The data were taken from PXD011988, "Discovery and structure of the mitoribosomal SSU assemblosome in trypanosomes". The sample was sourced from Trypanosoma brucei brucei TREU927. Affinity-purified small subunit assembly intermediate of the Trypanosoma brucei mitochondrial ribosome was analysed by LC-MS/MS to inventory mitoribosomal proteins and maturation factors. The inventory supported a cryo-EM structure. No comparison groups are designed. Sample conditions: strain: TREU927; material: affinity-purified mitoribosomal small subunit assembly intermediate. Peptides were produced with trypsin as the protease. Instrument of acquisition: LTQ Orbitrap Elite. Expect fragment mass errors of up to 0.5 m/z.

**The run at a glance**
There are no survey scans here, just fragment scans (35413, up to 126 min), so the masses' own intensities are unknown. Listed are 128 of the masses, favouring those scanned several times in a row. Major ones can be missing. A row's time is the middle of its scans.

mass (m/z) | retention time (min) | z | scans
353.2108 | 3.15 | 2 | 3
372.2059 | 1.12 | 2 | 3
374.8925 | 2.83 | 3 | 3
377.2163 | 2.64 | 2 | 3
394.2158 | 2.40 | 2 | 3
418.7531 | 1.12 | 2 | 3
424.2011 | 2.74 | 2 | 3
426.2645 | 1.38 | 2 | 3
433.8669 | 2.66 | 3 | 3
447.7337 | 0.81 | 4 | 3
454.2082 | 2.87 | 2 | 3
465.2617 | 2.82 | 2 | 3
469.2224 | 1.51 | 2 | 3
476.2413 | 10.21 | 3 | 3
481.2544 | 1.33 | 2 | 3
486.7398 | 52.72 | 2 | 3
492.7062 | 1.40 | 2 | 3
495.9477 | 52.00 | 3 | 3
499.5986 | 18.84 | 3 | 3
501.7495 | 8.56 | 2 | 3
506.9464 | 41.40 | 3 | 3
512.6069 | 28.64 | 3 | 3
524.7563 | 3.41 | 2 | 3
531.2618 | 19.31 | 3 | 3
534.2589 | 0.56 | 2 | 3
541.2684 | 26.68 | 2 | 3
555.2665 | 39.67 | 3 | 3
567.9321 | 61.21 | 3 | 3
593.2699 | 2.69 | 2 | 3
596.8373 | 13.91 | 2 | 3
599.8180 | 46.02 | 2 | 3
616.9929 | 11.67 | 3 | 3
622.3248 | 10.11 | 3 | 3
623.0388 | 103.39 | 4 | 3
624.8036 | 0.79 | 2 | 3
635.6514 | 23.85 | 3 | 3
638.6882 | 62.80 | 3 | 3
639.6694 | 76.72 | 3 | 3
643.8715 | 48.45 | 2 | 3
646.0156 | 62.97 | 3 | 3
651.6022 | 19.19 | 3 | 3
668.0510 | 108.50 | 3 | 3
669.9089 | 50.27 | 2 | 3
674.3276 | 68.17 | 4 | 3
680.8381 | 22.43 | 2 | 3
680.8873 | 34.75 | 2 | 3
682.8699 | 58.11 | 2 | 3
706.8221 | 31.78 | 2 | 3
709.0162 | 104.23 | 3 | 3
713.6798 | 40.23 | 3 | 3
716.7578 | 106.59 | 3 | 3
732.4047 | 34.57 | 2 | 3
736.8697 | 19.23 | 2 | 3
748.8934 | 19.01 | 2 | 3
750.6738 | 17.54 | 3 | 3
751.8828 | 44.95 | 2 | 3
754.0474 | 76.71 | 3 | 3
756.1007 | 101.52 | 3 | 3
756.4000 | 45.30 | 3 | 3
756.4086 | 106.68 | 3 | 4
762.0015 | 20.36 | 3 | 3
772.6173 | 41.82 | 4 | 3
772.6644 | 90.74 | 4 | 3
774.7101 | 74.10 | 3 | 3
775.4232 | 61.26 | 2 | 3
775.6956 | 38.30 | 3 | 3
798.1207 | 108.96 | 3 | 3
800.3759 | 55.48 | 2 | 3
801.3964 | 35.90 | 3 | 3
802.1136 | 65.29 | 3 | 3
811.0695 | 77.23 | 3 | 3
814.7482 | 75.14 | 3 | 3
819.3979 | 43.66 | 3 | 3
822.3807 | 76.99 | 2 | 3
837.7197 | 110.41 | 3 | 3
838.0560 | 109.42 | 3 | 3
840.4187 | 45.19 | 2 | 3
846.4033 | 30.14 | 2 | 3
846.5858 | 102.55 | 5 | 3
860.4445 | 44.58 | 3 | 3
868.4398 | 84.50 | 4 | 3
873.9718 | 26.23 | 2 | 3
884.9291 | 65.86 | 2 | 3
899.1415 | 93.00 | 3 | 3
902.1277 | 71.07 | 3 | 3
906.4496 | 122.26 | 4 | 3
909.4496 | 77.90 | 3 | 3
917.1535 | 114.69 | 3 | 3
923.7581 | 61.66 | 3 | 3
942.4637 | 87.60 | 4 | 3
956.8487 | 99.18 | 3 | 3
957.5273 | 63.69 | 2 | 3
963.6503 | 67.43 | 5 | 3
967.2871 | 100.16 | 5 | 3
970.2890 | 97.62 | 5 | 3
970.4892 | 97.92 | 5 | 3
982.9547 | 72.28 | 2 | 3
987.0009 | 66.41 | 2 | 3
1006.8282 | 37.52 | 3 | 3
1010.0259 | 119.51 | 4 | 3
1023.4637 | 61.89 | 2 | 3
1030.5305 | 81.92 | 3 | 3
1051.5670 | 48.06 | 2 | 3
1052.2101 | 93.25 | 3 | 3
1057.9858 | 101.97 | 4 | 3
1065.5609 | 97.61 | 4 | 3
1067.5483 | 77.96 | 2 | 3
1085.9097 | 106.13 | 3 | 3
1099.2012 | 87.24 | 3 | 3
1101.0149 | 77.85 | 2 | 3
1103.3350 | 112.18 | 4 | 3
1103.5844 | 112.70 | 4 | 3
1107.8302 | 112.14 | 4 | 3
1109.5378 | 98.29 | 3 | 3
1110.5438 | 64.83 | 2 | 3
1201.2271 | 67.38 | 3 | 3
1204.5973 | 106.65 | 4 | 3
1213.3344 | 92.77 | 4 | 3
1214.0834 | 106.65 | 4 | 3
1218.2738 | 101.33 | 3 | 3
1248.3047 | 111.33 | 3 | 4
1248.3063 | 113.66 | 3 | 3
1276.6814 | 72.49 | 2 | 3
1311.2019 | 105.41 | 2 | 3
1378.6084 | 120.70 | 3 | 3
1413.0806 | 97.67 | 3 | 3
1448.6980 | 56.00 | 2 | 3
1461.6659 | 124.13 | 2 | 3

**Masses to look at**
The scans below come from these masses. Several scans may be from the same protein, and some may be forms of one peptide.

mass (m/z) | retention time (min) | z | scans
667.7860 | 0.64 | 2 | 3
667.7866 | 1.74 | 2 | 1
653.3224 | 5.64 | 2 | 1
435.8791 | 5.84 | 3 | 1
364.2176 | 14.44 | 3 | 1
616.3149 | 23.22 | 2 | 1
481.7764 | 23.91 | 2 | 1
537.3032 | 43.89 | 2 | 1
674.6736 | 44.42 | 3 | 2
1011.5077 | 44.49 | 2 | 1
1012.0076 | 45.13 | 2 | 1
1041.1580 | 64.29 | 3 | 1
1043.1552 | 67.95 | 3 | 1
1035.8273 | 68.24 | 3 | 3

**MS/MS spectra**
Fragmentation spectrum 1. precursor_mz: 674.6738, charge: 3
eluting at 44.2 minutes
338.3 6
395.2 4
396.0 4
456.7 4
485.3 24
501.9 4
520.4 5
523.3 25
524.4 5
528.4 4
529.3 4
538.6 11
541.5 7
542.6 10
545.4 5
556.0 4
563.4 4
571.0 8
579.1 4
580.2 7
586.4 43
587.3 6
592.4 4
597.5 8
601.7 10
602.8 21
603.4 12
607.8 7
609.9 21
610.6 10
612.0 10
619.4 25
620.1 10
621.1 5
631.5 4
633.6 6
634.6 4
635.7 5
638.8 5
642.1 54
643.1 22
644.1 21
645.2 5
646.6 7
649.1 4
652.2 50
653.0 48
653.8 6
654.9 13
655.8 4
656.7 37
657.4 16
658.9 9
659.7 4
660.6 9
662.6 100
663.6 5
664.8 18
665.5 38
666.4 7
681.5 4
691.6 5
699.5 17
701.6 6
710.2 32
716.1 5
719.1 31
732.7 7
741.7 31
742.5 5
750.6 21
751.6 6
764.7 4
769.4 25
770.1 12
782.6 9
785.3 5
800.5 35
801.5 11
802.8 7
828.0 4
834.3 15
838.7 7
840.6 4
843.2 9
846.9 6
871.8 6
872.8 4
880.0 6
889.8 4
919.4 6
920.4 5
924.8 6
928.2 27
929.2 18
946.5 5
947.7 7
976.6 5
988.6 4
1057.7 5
ID: SGHLQPPPSSSFTLTFYR
Reliability: very high
Identified fragments:
338.3	y2 +YR
485.3	y3 +F
586.4	y4 +T
699.5	y5 +L
800.5	y6 +T
750.6	y13++
395.2	b4
523.3	b5 +Q
988.6	b10
538.6	b11++ +S
612.0	b12++ +F
662.6	b13++ +T
719.1	b14++ +L
769.4	b15++ +T
843.2	b16++ +F
782.6	y6-H2O
524.4	b5 M+1
587.3	y4 M+1
801.5	y6 M+1

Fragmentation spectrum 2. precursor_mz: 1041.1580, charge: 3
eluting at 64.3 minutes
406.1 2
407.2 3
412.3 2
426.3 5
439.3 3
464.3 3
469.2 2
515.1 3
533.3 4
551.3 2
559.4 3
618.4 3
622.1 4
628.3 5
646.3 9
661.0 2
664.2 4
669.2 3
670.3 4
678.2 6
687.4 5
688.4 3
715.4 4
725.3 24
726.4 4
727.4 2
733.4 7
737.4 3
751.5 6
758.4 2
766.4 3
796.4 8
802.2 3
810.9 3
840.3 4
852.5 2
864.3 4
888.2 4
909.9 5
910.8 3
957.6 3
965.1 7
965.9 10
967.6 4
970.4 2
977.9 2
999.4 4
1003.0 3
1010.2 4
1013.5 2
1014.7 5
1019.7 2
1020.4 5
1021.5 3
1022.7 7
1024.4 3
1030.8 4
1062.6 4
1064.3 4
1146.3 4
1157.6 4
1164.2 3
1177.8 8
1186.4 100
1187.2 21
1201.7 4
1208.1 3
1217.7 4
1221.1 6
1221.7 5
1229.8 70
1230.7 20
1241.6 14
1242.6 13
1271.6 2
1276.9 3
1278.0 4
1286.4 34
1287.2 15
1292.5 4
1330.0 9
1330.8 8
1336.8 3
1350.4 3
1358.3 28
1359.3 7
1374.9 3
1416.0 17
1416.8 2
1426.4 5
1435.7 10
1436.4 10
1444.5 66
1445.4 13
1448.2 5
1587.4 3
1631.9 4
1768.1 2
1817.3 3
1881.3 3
ID: SM(ox)GDGSLSPTIIQSTFELPSNFAPSDNHR
Reliability: very high
Identified fragments:
426.3	y3 +NHR
628.3	y5 +SD
725.3	y6 +P
796.4	y7 +A
1241.6	y11
909.9	y16++
1186.4	y21++
1229.8	y22++ +S
1286.4	y23++ +L
1330.0	y24++ +S
1358.3	y25++ +G
1416.0	y26++ +D
1444.5	y27++ +G
407.2	b4
464.3	b5 +G
551.3	b6 +S
664.2	b7 +L
751.5	b8 +S
1062.6	b11 +PTI
1336.8	y12-H2O
646.3	b7-H2O
1157.6	b12-H2O
726.4	y6 M+1
1242.6	y11 M+1

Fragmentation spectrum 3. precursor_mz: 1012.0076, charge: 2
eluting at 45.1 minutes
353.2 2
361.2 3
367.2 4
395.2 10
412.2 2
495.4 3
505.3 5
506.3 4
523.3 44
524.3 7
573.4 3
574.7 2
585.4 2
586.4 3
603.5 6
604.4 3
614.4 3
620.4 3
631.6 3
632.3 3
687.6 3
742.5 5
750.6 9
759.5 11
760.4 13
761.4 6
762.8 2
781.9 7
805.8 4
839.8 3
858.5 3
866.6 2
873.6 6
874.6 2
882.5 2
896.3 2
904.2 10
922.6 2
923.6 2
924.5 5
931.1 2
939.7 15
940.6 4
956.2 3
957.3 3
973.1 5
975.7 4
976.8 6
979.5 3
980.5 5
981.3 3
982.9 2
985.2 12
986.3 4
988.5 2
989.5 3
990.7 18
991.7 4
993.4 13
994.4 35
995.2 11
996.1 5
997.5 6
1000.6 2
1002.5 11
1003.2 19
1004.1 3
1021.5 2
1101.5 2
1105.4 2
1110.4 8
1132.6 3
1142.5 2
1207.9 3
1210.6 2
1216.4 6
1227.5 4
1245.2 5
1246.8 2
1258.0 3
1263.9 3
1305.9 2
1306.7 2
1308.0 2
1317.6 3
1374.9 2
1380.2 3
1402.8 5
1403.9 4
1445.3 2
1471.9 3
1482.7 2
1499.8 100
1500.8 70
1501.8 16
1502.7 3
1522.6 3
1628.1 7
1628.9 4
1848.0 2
ID: SGHLQPPPSSSFTLTFYR via the M+1 peak
Reliability: very high
Identified fragments:
586.4	y4
1402.8	y12
1499.8	y13 +P
750.6	y13++
939.7	y16++ +HLQ
395.2	b4
523.3	b5 +Q
620.4	b6 +P
988.5	b10
1848.0	b17
1482.7	y13-NH3
505.3	b5-H2O
1306.7	b13-NH3
760.4	b15-H2O++
367.2	a4
495.4	a5
1002.5	prec-H2O++
524.3	b5 M+1
1403.9	y12 M+1
1500.8	y13 M+1

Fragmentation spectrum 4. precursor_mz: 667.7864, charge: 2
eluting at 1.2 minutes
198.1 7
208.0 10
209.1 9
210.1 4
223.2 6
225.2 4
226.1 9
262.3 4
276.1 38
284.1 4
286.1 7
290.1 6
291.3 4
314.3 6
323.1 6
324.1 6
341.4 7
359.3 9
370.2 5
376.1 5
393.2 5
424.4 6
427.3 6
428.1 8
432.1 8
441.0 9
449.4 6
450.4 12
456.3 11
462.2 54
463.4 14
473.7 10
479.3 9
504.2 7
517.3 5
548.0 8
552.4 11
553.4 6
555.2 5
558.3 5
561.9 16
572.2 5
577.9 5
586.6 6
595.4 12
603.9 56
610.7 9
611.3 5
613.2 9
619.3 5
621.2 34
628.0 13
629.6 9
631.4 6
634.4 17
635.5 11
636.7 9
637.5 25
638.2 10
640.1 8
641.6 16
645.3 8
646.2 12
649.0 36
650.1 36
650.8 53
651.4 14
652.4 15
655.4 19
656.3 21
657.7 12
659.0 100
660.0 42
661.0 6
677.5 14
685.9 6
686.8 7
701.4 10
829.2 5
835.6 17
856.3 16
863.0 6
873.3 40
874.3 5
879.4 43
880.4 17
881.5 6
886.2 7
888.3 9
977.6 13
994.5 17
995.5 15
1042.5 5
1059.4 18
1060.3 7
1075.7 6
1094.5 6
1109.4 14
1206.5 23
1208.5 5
ID: KPDDNMGN(deam)GETR
Reliability: very high
Identified fragments:
276.1	y2 +TR
462.2	y4 +GE
634.4	y6 +GN(deam)
879.4	y8 +NM
994.5	y9 +D
1109.4	y10 +D
555.2	y10++
1206.5	y11 +P
603.9	y11++
226.1	b2 +KP
456.3	b4 +DD
701.4	b6 +NM
873.3	b8 +GN(deam)
1059.4	b10 +GE
323.1	b3-H2O
856.3	b8-NH3
1042.5	b10-NH3
198.1	a2
659.0	prec-H2O++
463.4	y4 M+1
874.3	b8 M+1
880.4	y8 M+1
1060.3	b10 M+1

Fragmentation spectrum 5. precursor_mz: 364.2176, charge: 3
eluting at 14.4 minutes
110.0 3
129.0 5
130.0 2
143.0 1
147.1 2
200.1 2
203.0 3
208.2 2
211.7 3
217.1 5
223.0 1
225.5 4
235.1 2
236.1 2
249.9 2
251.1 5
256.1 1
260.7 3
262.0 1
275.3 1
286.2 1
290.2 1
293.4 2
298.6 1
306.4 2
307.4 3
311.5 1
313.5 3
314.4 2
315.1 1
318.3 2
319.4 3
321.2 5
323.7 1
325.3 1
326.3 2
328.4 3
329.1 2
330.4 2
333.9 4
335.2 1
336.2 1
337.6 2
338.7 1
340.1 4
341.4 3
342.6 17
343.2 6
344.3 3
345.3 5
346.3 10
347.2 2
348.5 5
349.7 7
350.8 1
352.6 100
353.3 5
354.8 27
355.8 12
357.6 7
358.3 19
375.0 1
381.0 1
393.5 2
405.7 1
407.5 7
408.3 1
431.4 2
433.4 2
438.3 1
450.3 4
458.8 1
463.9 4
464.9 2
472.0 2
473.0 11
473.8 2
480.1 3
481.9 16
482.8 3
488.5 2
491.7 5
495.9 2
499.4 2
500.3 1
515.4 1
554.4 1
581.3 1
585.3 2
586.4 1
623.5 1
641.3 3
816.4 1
ID: unassigned

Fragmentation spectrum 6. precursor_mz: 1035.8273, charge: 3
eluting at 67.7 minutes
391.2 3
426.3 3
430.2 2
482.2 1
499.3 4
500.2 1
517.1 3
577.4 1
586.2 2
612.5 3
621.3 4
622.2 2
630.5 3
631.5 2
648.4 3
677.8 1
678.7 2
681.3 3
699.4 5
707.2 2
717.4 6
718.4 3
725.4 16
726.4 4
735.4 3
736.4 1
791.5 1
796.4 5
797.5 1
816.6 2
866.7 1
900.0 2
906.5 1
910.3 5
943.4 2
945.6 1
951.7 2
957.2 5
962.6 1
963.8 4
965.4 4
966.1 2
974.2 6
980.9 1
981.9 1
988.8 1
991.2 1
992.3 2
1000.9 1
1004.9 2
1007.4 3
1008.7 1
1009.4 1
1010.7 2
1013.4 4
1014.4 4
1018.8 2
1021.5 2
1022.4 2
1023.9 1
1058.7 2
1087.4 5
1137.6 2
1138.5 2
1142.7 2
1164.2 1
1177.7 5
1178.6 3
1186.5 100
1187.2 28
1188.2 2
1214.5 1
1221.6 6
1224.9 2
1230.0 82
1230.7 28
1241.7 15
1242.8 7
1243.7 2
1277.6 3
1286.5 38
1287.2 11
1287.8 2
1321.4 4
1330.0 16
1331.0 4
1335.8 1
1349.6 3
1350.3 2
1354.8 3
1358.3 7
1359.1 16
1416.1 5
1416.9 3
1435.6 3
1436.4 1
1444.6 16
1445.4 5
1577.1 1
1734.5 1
Relative to scan 2, this peptide measures about 15.99 Da lighter. Shared peaks include scan 2's y11, y16++, y21++, y22++, y23++, y24++, y25++ and y27++. Moved by the same mass: scan 2's b4 to 391.2, b7 to 648.4, b8 to 735.4.
ID: SMGDGSLSPTIIQSTFELPSNFAPSDNHR
Reliability: very high
Identified fragments:
426.3	y3 +NHR
725.4	y6 +PSD
796.4	y7 +A
1241.7	y11
621.3	y11++
1354.8	y12 +L
910.3	y16++
974.2	y17++ +Q
1087.4	y19++ +II
1186.5	y21++ +PT
1230.0	y22++ +S
1286.5	y23++ +L
1330.0	y24++ +S
1358.3	y25++ +G
1444.6	y27++ +GD
391.2	b4
648.4	b7 +GSL
735.4	b8 +S
717.4	b8-H2O
1230.7	b24-H2O++
718.4	b8-H2O M+1
726.4	y6 M+1
736.4	b8 M+1
797.5	y7 M+1
1242.8	y11 M+1

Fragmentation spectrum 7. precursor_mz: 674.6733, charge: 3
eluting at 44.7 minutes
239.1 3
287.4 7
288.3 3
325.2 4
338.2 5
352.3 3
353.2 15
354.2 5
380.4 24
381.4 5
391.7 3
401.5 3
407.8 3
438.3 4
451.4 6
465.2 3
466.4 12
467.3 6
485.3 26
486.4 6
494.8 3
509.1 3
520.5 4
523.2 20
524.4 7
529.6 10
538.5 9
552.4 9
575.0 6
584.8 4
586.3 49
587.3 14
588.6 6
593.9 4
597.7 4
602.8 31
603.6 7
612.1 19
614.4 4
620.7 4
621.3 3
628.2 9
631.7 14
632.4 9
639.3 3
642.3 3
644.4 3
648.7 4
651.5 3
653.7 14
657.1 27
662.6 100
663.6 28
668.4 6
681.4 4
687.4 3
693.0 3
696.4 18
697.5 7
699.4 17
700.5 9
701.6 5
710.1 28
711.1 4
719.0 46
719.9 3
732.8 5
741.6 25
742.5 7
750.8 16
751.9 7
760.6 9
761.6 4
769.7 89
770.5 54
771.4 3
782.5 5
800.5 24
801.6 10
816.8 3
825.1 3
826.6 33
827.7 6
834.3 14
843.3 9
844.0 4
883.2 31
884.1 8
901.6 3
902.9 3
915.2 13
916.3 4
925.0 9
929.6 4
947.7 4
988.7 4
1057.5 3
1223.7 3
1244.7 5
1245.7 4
Same precursor as scan 1 and at about the same time. Recurring here: that scan's b15++, b16++, y2, y3, y4, y5, y6 and y13++.
ID: SGHLQPPPSSSFTLTFYR
Reliability: very high
Identified fragments:
338.2	y2 +YR
485.3	y3 +F
586.3	y4 +T
699.4	y5 +L
800.5	y6 +T
947.7	y7 +F
750.8	y13++
523.2	b5
901.6	b9
451.4	b9++
494.8	b10++ +S
538.5	b11++ +S
612.1	b12++ +F
662.6	b13++ +T
719.0	b14++ +L
769.7	b15++ +T
843.3	b16++ +F
681.4	y5-H2O
552.4	y9-H2O++
741.6	y13-H2O++
1057.5	b11-H2O
602.8	b12-H2O++
710.1	b14-H2O++
760.6	b15-H2O++
653.7	y11++ or b13-H2O++
486.4	y3 M+1
524.4	b5 M+1
587.3	y4 M+1
700.5	y5 M+1
801.6	y6 M+1

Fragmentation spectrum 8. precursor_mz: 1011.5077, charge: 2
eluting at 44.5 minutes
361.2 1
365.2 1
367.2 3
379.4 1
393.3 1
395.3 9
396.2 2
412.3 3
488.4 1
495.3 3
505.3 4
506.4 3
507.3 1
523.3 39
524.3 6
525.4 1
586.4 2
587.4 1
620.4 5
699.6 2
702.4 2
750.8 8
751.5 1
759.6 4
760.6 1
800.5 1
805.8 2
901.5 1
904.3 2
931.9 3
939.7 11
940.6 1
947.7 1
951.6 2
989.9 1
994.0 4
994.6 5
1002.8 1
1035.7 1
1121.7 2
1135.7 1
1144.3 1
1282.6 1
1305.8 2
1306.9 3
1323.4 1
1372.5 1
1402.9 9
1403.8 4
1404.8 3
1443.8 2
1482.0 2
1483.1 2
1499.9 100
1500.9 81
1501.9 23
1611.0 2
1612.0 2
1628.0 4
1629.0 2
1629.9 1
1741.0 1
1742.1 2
Same neutral mass as scan 1, in a different charge state and at about the same time. Shared peaks include scan 1's b4, b5 and y13++.
ID: SGHLQPPPSSSFTLTFYR
Reliability: very high
Identified fragments:
1402.9	y12
1499.9	y13 +P
750.8	y13++
1628.0	y14 +Q
939.7	y16++ +HL
395.3	b4
523.3	b5 +Q
620.4	b6 +P
1482.0	y13-H2O
505.3	b5-H2O
1306.9	b13-NH3
367.2	a4
495.3	a5
396.2	b4 M+1
524.3	b5 M+1
1403.8	y12 M+1
1500.9	y13 M+1
1629.0	y14 M+1

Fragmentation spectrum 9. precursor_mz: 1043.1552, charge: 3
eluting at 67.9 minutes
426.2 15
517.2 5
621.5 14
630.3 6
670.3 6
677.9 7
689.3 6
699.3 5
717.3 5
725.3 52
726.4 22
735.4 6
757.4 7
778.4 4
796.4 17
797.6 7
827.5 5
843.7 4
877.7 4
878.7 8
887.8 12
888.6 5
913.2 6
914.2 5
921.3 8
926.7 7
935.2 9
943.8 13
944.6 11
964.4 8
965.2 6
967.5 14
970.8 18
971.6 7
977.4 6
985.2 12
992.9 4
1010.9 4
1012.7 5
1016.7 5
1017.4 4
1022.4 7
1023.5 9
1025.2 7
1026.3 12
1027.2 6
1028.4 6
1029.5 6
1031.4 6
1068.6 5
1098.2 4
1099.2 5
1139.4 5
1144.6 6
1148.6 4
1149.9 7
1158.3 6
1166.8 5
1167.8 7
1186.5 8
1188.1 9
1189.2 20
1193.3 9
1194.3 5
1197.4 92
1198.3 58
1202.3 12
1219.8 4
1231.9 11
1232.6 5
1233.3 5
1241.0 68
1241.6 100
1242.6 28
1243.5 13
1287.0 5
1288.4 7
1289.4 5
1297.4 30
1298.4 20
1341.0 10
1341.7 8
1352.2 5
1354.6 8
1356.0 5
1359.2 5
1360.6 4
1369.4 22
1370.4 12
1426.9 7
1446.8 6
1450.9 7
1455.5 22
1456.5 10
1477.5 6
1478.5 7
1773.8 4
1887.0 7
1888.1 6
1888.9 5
Relative to scan 6, the neutral mass is about 21.98 Da heavier. Recurring here: scan 6's b8, y3, y6, y7, y11, y11++ and y12. Moved by the same mass, divided by the ion's charge: that scan's y16++ to 921.3, y17++ to 985.2, y19++ to 1098.2, y21++ to 1197.4, y22++ to 1241.0.
ID: SMGDGSLSPTIIQSTFELPSNFAPSDNHR with a sodium ion in place of a proton (+21.982 Da) (unlocalised)
Reliability: high
Identified fragments:
426.2	y3 +NHR
725.3	y6 +PSD
796.4	y7 +A
1144.6	y10 +SNF
1241.6	y11 +P
621.5	y11++
1354.6	y12 +L
677.9	y12++
921.3	y16++
985.2	y17++ +Q
1098.2	y19++ +II
1148.6	y20++ +T
1197.4	y21++ +P
1241.0	y22++ +S
1297.4	y23++ +L
1341.0	y24++ +S
1369.4	y25++ +G
1426.9	y26++ +D
1455.5	y27++ +G
970.8	y27+++
735.4	b8
1773.8	b17
887.8	b17++
1887.0	b18 +L
1202.3	b23++
1477.5	b28++
778.4	y7-H2O
1188.1	y21-H2O++
517.2	b6-H2O
630.3	b7-H2O
717.3	b8-H2O
935.2	b18-H2O++
1193.3	b23-H2O++
726.4	y6 M+1
1242.6	y11 M+1
1888.1	b18 M+1

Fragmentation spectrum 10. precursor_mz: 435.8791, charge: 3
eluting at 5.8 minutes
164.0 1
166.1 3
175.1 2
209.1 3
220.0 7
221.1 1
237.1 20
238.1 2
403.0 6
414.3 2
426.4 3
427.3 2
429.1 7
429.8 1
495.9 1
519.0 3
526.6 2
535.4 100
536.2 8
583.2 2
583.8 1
ID: VHPDFFHHNR
Reliability: high
Identified fragments:
426.4	y3 +HNR
429.1	y6++ +FFH
535.4	y8++ +PD
403.0	y9+++ +H
237.1	b2 +VH
209.1	a2

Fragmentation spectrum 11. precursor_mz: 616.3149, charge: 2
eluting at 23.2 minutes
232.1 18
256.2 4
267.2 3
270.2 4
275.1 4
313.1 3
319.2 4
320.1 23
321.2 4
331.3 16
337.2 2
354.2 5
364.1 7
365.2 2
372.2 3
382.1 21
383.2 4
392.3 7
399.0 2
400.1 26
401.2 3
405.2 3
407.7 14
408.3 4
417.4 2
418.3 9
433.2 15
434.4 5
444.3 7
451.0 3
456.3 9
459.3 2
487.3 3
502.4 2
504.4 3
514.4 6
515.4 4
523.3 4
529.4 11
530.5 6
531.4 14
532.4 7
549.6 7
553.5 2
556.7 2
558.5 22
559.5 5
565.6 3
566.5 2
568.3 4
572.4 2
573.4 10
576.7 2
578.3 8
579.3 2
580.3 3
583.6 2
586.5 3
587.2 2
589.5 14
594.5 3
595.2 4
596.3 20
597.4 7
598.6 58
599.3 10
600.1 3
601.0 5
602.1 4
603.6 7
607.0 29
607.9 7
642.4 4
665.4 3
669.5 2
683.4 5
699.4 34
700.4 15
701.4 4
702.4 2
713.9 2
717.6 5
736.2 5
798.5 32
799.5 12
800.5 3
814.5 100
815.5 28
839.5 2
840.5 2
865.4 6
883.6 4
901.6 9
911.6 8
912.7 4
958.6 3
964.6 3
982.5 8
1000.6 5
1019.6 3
ID: EGSGSPVSSLVGR
Reliability: very high
Identified fragments:
232.1	y2 +GR
331.3	y3 +V
444.3	y4 +L
531.4	y5 +S
717.6	y7 +VS
814.5	y8 +P
407.7	y8++
901.6	y9 +S
958.6	y10 +G
418.3	b5
1000.6	b11
256.2	b3-H2O
400.1	b5-H2O
596.3	b7-H2O
683.4	b8-H2O
982.5	b11-H2O
401.2	b5-H2O M+1
532.4	y5 M+1
597.4	b7-H2O M+1
815.5	y8 M+1

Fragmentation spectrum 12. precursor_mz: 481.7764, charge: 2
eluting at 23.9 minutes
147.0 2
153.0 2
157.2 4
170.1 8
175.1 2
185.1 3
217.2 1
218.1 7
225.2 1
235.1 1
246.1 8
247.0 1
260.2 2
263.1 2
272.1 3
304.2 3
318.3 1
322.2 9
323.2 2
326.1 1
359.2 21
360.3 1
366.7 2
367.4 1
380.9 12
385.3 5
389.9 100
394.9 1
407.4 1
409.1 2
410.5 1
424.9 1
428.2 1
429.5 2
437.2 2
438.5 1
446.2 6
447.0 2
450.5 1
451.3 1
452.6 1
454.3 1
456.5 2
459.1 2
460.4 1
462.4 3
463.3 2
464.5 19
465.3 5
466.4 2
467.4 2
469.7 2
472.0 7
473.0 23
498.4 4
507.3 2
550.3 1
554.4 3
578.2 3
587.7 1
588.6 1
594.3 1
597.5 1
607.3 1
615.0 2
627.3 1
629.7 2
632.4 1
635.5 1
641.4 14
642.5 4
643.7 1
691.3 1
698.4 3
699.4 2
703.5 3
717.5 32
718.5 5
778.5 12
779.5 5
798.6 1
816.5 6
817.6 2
ID: ALHSFFLK
Reliability: very high
Identified fragments:
147.0	y1 +K
554.4	y4 +FFL
641.4	y5 +S
778.5	y6 +H
389.9	y6++
185.1	b2 +AL
322.2	b3 +H
703.5	b6 +SFF
816.5	b7 +L
380.9	y6-H2O++
304.2	b3-H2O
157.2	a2
473.0	prec-H2O++
642.5	y5 M+1
779.5	y6 M+1
817.6	b7 M+1

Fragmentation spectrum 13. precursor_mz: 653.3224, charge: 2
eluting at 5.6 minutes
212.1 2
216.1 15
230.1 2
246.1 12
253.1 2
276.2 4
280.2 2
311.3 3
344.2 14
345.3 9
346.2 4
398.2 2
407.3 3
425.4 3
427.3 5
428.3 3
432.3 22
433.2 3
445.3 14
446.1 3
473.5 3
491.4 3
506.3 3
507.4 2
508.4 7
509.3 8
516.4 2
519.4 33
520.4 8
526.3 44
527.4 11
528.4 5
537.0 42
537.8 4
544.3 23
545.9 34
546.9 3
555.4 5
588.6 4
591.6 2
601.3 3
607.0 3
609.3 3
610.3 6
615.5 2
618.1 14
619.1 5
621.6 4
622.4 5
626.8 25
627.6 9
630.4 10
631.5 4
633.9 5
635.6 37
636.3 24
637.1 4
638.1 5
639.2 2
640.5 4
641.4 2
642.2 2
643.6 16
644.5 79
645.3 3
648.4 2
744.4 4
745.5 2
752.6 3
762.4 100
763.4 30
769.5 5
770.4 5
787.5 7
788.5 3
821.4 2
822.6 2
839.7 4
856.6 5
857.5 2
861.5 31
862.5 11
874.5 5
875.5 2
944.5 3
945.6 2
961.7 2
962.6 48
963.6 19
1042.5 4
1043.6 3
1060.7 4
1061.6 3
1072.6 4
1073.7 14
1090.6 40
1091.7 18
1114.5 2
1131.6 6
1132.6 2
ID: SQQTVNESSVAR
Reliability: very high
Identified fragments:
246.1	y2 +AR
345.3	y3 +V
432.3	y4 +S
519.4	y5 +S
648.4	y6 +E
762.4	y7 +N
861.5	y8 +V
962.6	y9 +T
1090.6	y10 +Q
545.9	y10++
216.1	b2 +SQ
344.2	b3 +Q
445.3	b4 +T
544.3	b5 +V
787.5	b7 +NE
874.5	b8 +S
1060.7	b10 +SV
1131.6	b11 +A
744.4	y7-H2O
1072.6	y10-H2O
537.0	y10-H2O++
427.3	b4-H2O
526.3	b5-H2O
769.5	b7-H2O
1042.5	b10-H2O
1114.5	b11-NH3
516.4	a5
630.4	y6-H2O or a6
644.5	prec-H2O++
433.2	y4 M+1
446.1	b4 M+1
520.4	y5 M+1
763.4	y7 M+1
788.5	b7 M+1
862.5	y8 M+1
875.5	b8 M+1
963.6	y9 M+1
1061.6	b10 M+1
1091.7	y10 M+1
1132.6	b11 M+1

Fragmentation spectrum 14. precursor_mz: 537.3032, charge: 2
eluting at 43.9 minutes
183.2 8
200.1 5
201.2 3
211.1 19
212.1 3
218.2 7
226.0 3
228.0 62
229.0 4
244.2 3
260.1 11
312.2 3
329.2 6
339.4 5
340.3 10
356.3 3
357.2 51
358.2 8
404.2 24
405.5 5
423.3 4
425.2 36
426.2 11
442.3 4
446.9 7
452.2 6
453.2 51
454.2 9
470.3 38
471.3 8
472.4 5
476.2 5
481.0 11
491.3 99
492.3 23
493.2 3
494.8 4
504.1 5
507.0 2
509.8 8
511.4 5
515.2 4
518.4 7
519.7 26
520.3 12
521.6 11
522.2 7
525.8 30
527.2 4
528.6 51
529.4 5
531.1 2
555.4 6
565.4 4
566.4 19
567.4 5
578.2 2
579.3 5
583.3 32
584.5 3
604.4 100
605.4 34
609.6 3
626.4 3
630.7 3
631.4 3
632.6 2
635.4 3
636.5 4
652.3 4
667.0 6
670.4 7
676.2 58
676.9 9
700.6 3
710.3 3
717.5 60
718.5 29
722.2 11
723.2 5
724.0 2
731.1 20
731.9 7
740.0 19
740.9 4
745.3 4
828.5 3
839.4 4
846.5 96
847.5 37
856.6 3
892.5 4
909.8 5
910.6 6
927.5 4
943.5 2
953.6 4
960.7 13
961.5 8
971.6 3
ID: LNELLSWAK
Reliability: very high
Identified fragments:
218.2	y2 +AK
404.2	y3 +W
491.3	y4 +S
604.4	y5 +L
717.5	y6 +L
846.5	y7 +E
960.7	y8 +N
481.0	y8++
228.0	b2 +LN
357.2	b3 +E
470.3	b4 +L
583.3	b5 +L
670.4	b6 +S
927.5	b8 +WA
943.5	y8-NH3
211.1	b2-NH3
340.3	b3-NH3
452.2	b4-H2O
453.2	b4-NH3
565.4	b5-H2O
566.4	b5-NH3
839.4	b7-NH3
910.6	b8-NH3
329.2	a3
528.6	prec-H2O++
358.2	b3 M+1
454.2	b4-NH3 M+1
471.3	b4 M+1
492.3	y4 M+1
567.4	b5-NH3 M+1
584.5	b5 M+1
605.4	y5 M+1
718.5	y6 M+1
847.5	y7 M+1
961.5	y8 M+1

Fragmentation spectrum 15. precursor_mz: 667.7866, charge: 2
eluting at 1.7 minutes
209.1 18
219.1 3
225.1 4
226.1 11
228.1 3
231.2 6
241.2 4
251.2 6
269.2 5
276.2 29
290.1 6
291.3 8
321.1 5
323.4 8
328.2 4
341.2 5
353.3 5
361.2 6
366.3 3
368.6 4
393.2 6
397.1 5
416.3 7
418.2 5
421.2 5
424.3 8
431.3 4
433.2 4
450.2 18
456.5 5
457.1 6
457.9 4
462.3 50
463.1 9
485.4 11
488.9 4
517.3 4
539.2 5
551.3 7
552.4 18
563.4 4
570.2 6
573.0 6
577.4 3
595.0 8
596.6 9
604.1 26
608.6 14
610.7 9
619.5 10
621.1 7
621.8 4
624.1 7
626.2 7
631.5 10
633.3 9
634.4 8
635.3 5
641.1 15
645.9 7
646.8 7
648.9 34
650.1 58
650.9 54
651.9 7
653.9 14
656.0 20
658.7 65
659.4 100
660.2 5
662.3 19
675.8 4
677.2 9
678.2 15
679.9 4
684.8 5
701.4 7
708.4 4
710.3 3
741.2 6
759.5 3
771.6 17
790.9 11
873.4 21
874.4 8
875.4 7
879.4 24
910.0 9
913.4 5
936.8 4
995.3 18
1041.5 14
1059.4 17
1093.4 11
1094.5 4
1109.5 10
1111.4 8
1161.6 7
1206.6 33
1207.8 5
Same precursor as scan 4. The peaks in common include that scan's b8, b10, y2, y4, y8, y10, y11 and y11++.
ID: KPDDNMGN(deam)GETR
Reliability: very high
Identified fragments:
276.2	y2 +TR
462.3	y4 +GE
577.4	y5 +N(deam)
879.4	y8 +NMG
1109.5	y10 +DD
1206.6	y11 +P
604.1	y11++
226.1	b2 +KP
341.2	b3 +D
701.4	b6 +DNM
873.4	b8 +GN(deam)
1059.4	b10 +GE
209.1	b2-NH3
323.4	b3-H2O
552.4	b5-H2O
913.4	b9-NH3
1041.5	b10-H2O
658.7	prec-H2O++
874.4	b8 M+1

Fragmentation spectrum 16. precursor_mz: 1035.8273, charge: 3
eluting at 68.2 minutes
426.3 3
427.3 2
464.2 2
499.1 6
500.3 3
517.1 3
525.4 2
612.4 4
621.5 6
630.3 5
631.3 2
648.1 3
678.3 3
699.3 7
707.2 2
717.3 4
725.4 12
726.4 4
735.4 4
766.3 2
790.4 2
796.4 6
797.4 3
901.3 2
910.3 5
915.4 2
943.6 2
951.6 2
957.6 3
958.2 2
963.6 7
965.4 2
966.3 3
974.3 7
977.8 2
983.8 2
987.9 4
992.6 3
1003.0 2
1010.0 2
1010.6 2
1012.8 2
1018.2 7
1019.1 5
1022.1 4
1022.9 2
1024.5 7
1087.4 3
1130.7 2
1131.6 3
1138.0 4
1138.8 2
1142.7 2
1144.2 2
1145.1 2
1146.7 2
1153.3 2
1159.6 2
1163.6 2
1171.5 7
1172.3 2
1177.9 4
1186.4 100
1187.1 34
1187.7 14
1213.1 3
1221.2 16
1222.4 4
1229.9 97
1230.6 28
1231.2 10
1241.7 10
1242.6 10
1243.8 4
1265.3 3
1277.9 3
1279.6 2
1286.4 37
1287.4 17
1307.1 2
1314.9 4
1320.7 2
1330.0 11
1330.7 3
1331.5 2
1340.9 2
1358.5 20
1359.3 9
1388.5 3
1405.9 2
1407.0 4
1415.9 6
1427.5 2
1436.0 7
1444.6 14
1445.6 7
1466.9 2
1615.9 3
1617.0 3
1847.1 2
The same precursor as scan 6. Recurring here: that scan's y7, y11, y21++, y22++, y23++, y24++, y25++ and y27++.
ID: SMGDGSLSPTIIQSTFELPSNFAPSDNHR
Reliability: very high
Identified fragments:
426.3	y3 +NHR
725.4	y6 +PSD
796.4	y7 +A
1241.7	y11
1186.4	y21++
1229.9	y22++ +S
1286.4	y23++ +L
1330.0	y24++ +S
1358.5	y25++ +G
1415.9	y26++ +D
1444.6	y27++ +G
735.4	b8
630.3	b7-H2O
717.3	b8-H2O
915.4	b10-H2O
1230.6	b24-H2O++
631.3	b7-H2O M+1
726.4	y6 M+1
797.4	y7 M+1

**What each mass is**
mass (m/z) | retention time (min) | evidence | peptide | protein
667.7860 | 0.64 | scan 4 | KPDDNMGN(deam)GETR | DUF4460 domain-containing protein (Q38FQ8)
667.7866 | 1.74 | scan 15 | KPDDNMGN(deam)GETR | DUF4460 domain-containing protein (Q38FQ8)
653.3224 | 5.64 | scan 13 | SQQTVNESSVAR | DUF4460 domain-containing protein (Q38FQ8)
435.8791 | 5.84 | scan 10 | VHPDFFHHNR | DUF4460 domain-containing protein (Q38FQ8)
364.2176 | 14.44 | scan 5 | unlabelled | -
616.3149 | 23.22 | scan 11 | EGSGSPVSSLVGR | DUF4460 domain-containing protein (Q38FQ8)
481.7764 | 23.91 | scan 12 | ALHSFFLK | DUF4460 domain-containing protein (Q38FQ8)
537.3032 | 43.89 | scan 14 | LNELLSWAK | DUF4460 domain-containing protein (Q38FQ8)
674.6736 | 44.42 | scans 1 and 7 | SGHLQPPPSSSFTLTFYR | DUF4460 domain-containing protein (Q38FQ8)
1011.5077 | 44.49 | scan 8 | SGHLQPPPSSSFTLTFYR | DUF4460 domain-containing protein (Q38FQ8)
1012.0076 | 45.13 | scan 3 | SGHLQPPPSSSFTLTFYR via the M+1 peak | DUF4460 domain-containing protein (Q38FQ8)
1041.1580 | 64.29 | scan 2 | SM(ox)GDGSLSPTIIQSTFELPSNFAPSDNHR | DUF4460 domain-containing protein (Q38FQ8)
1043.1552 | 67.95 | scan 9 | SMGDGSLSPTIIQSTFELPSNFAPSDNHR plus a sodium ion in place of a proton (+21.982 Da), site not determined | DUF4460 domain-containing protein (Q38FQ8)
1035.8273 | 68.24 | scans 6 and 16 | SMGDGSLSPTIIQSTFELPSNFAPSDNHR | DUF4460 domain-containing protein (Q38FQ8)

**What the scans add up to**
- Scans 1, 2, 3, 4, 6, 7, 8, 9, 10, 11, 12, 13, 14, 15 and 16: 8 peptides of DUF4460 domain-containing protein (Tb09.160.1280, Q38FQ8). These scans cover residues 5-43, 47-76 and 78-119 of its 676 residues.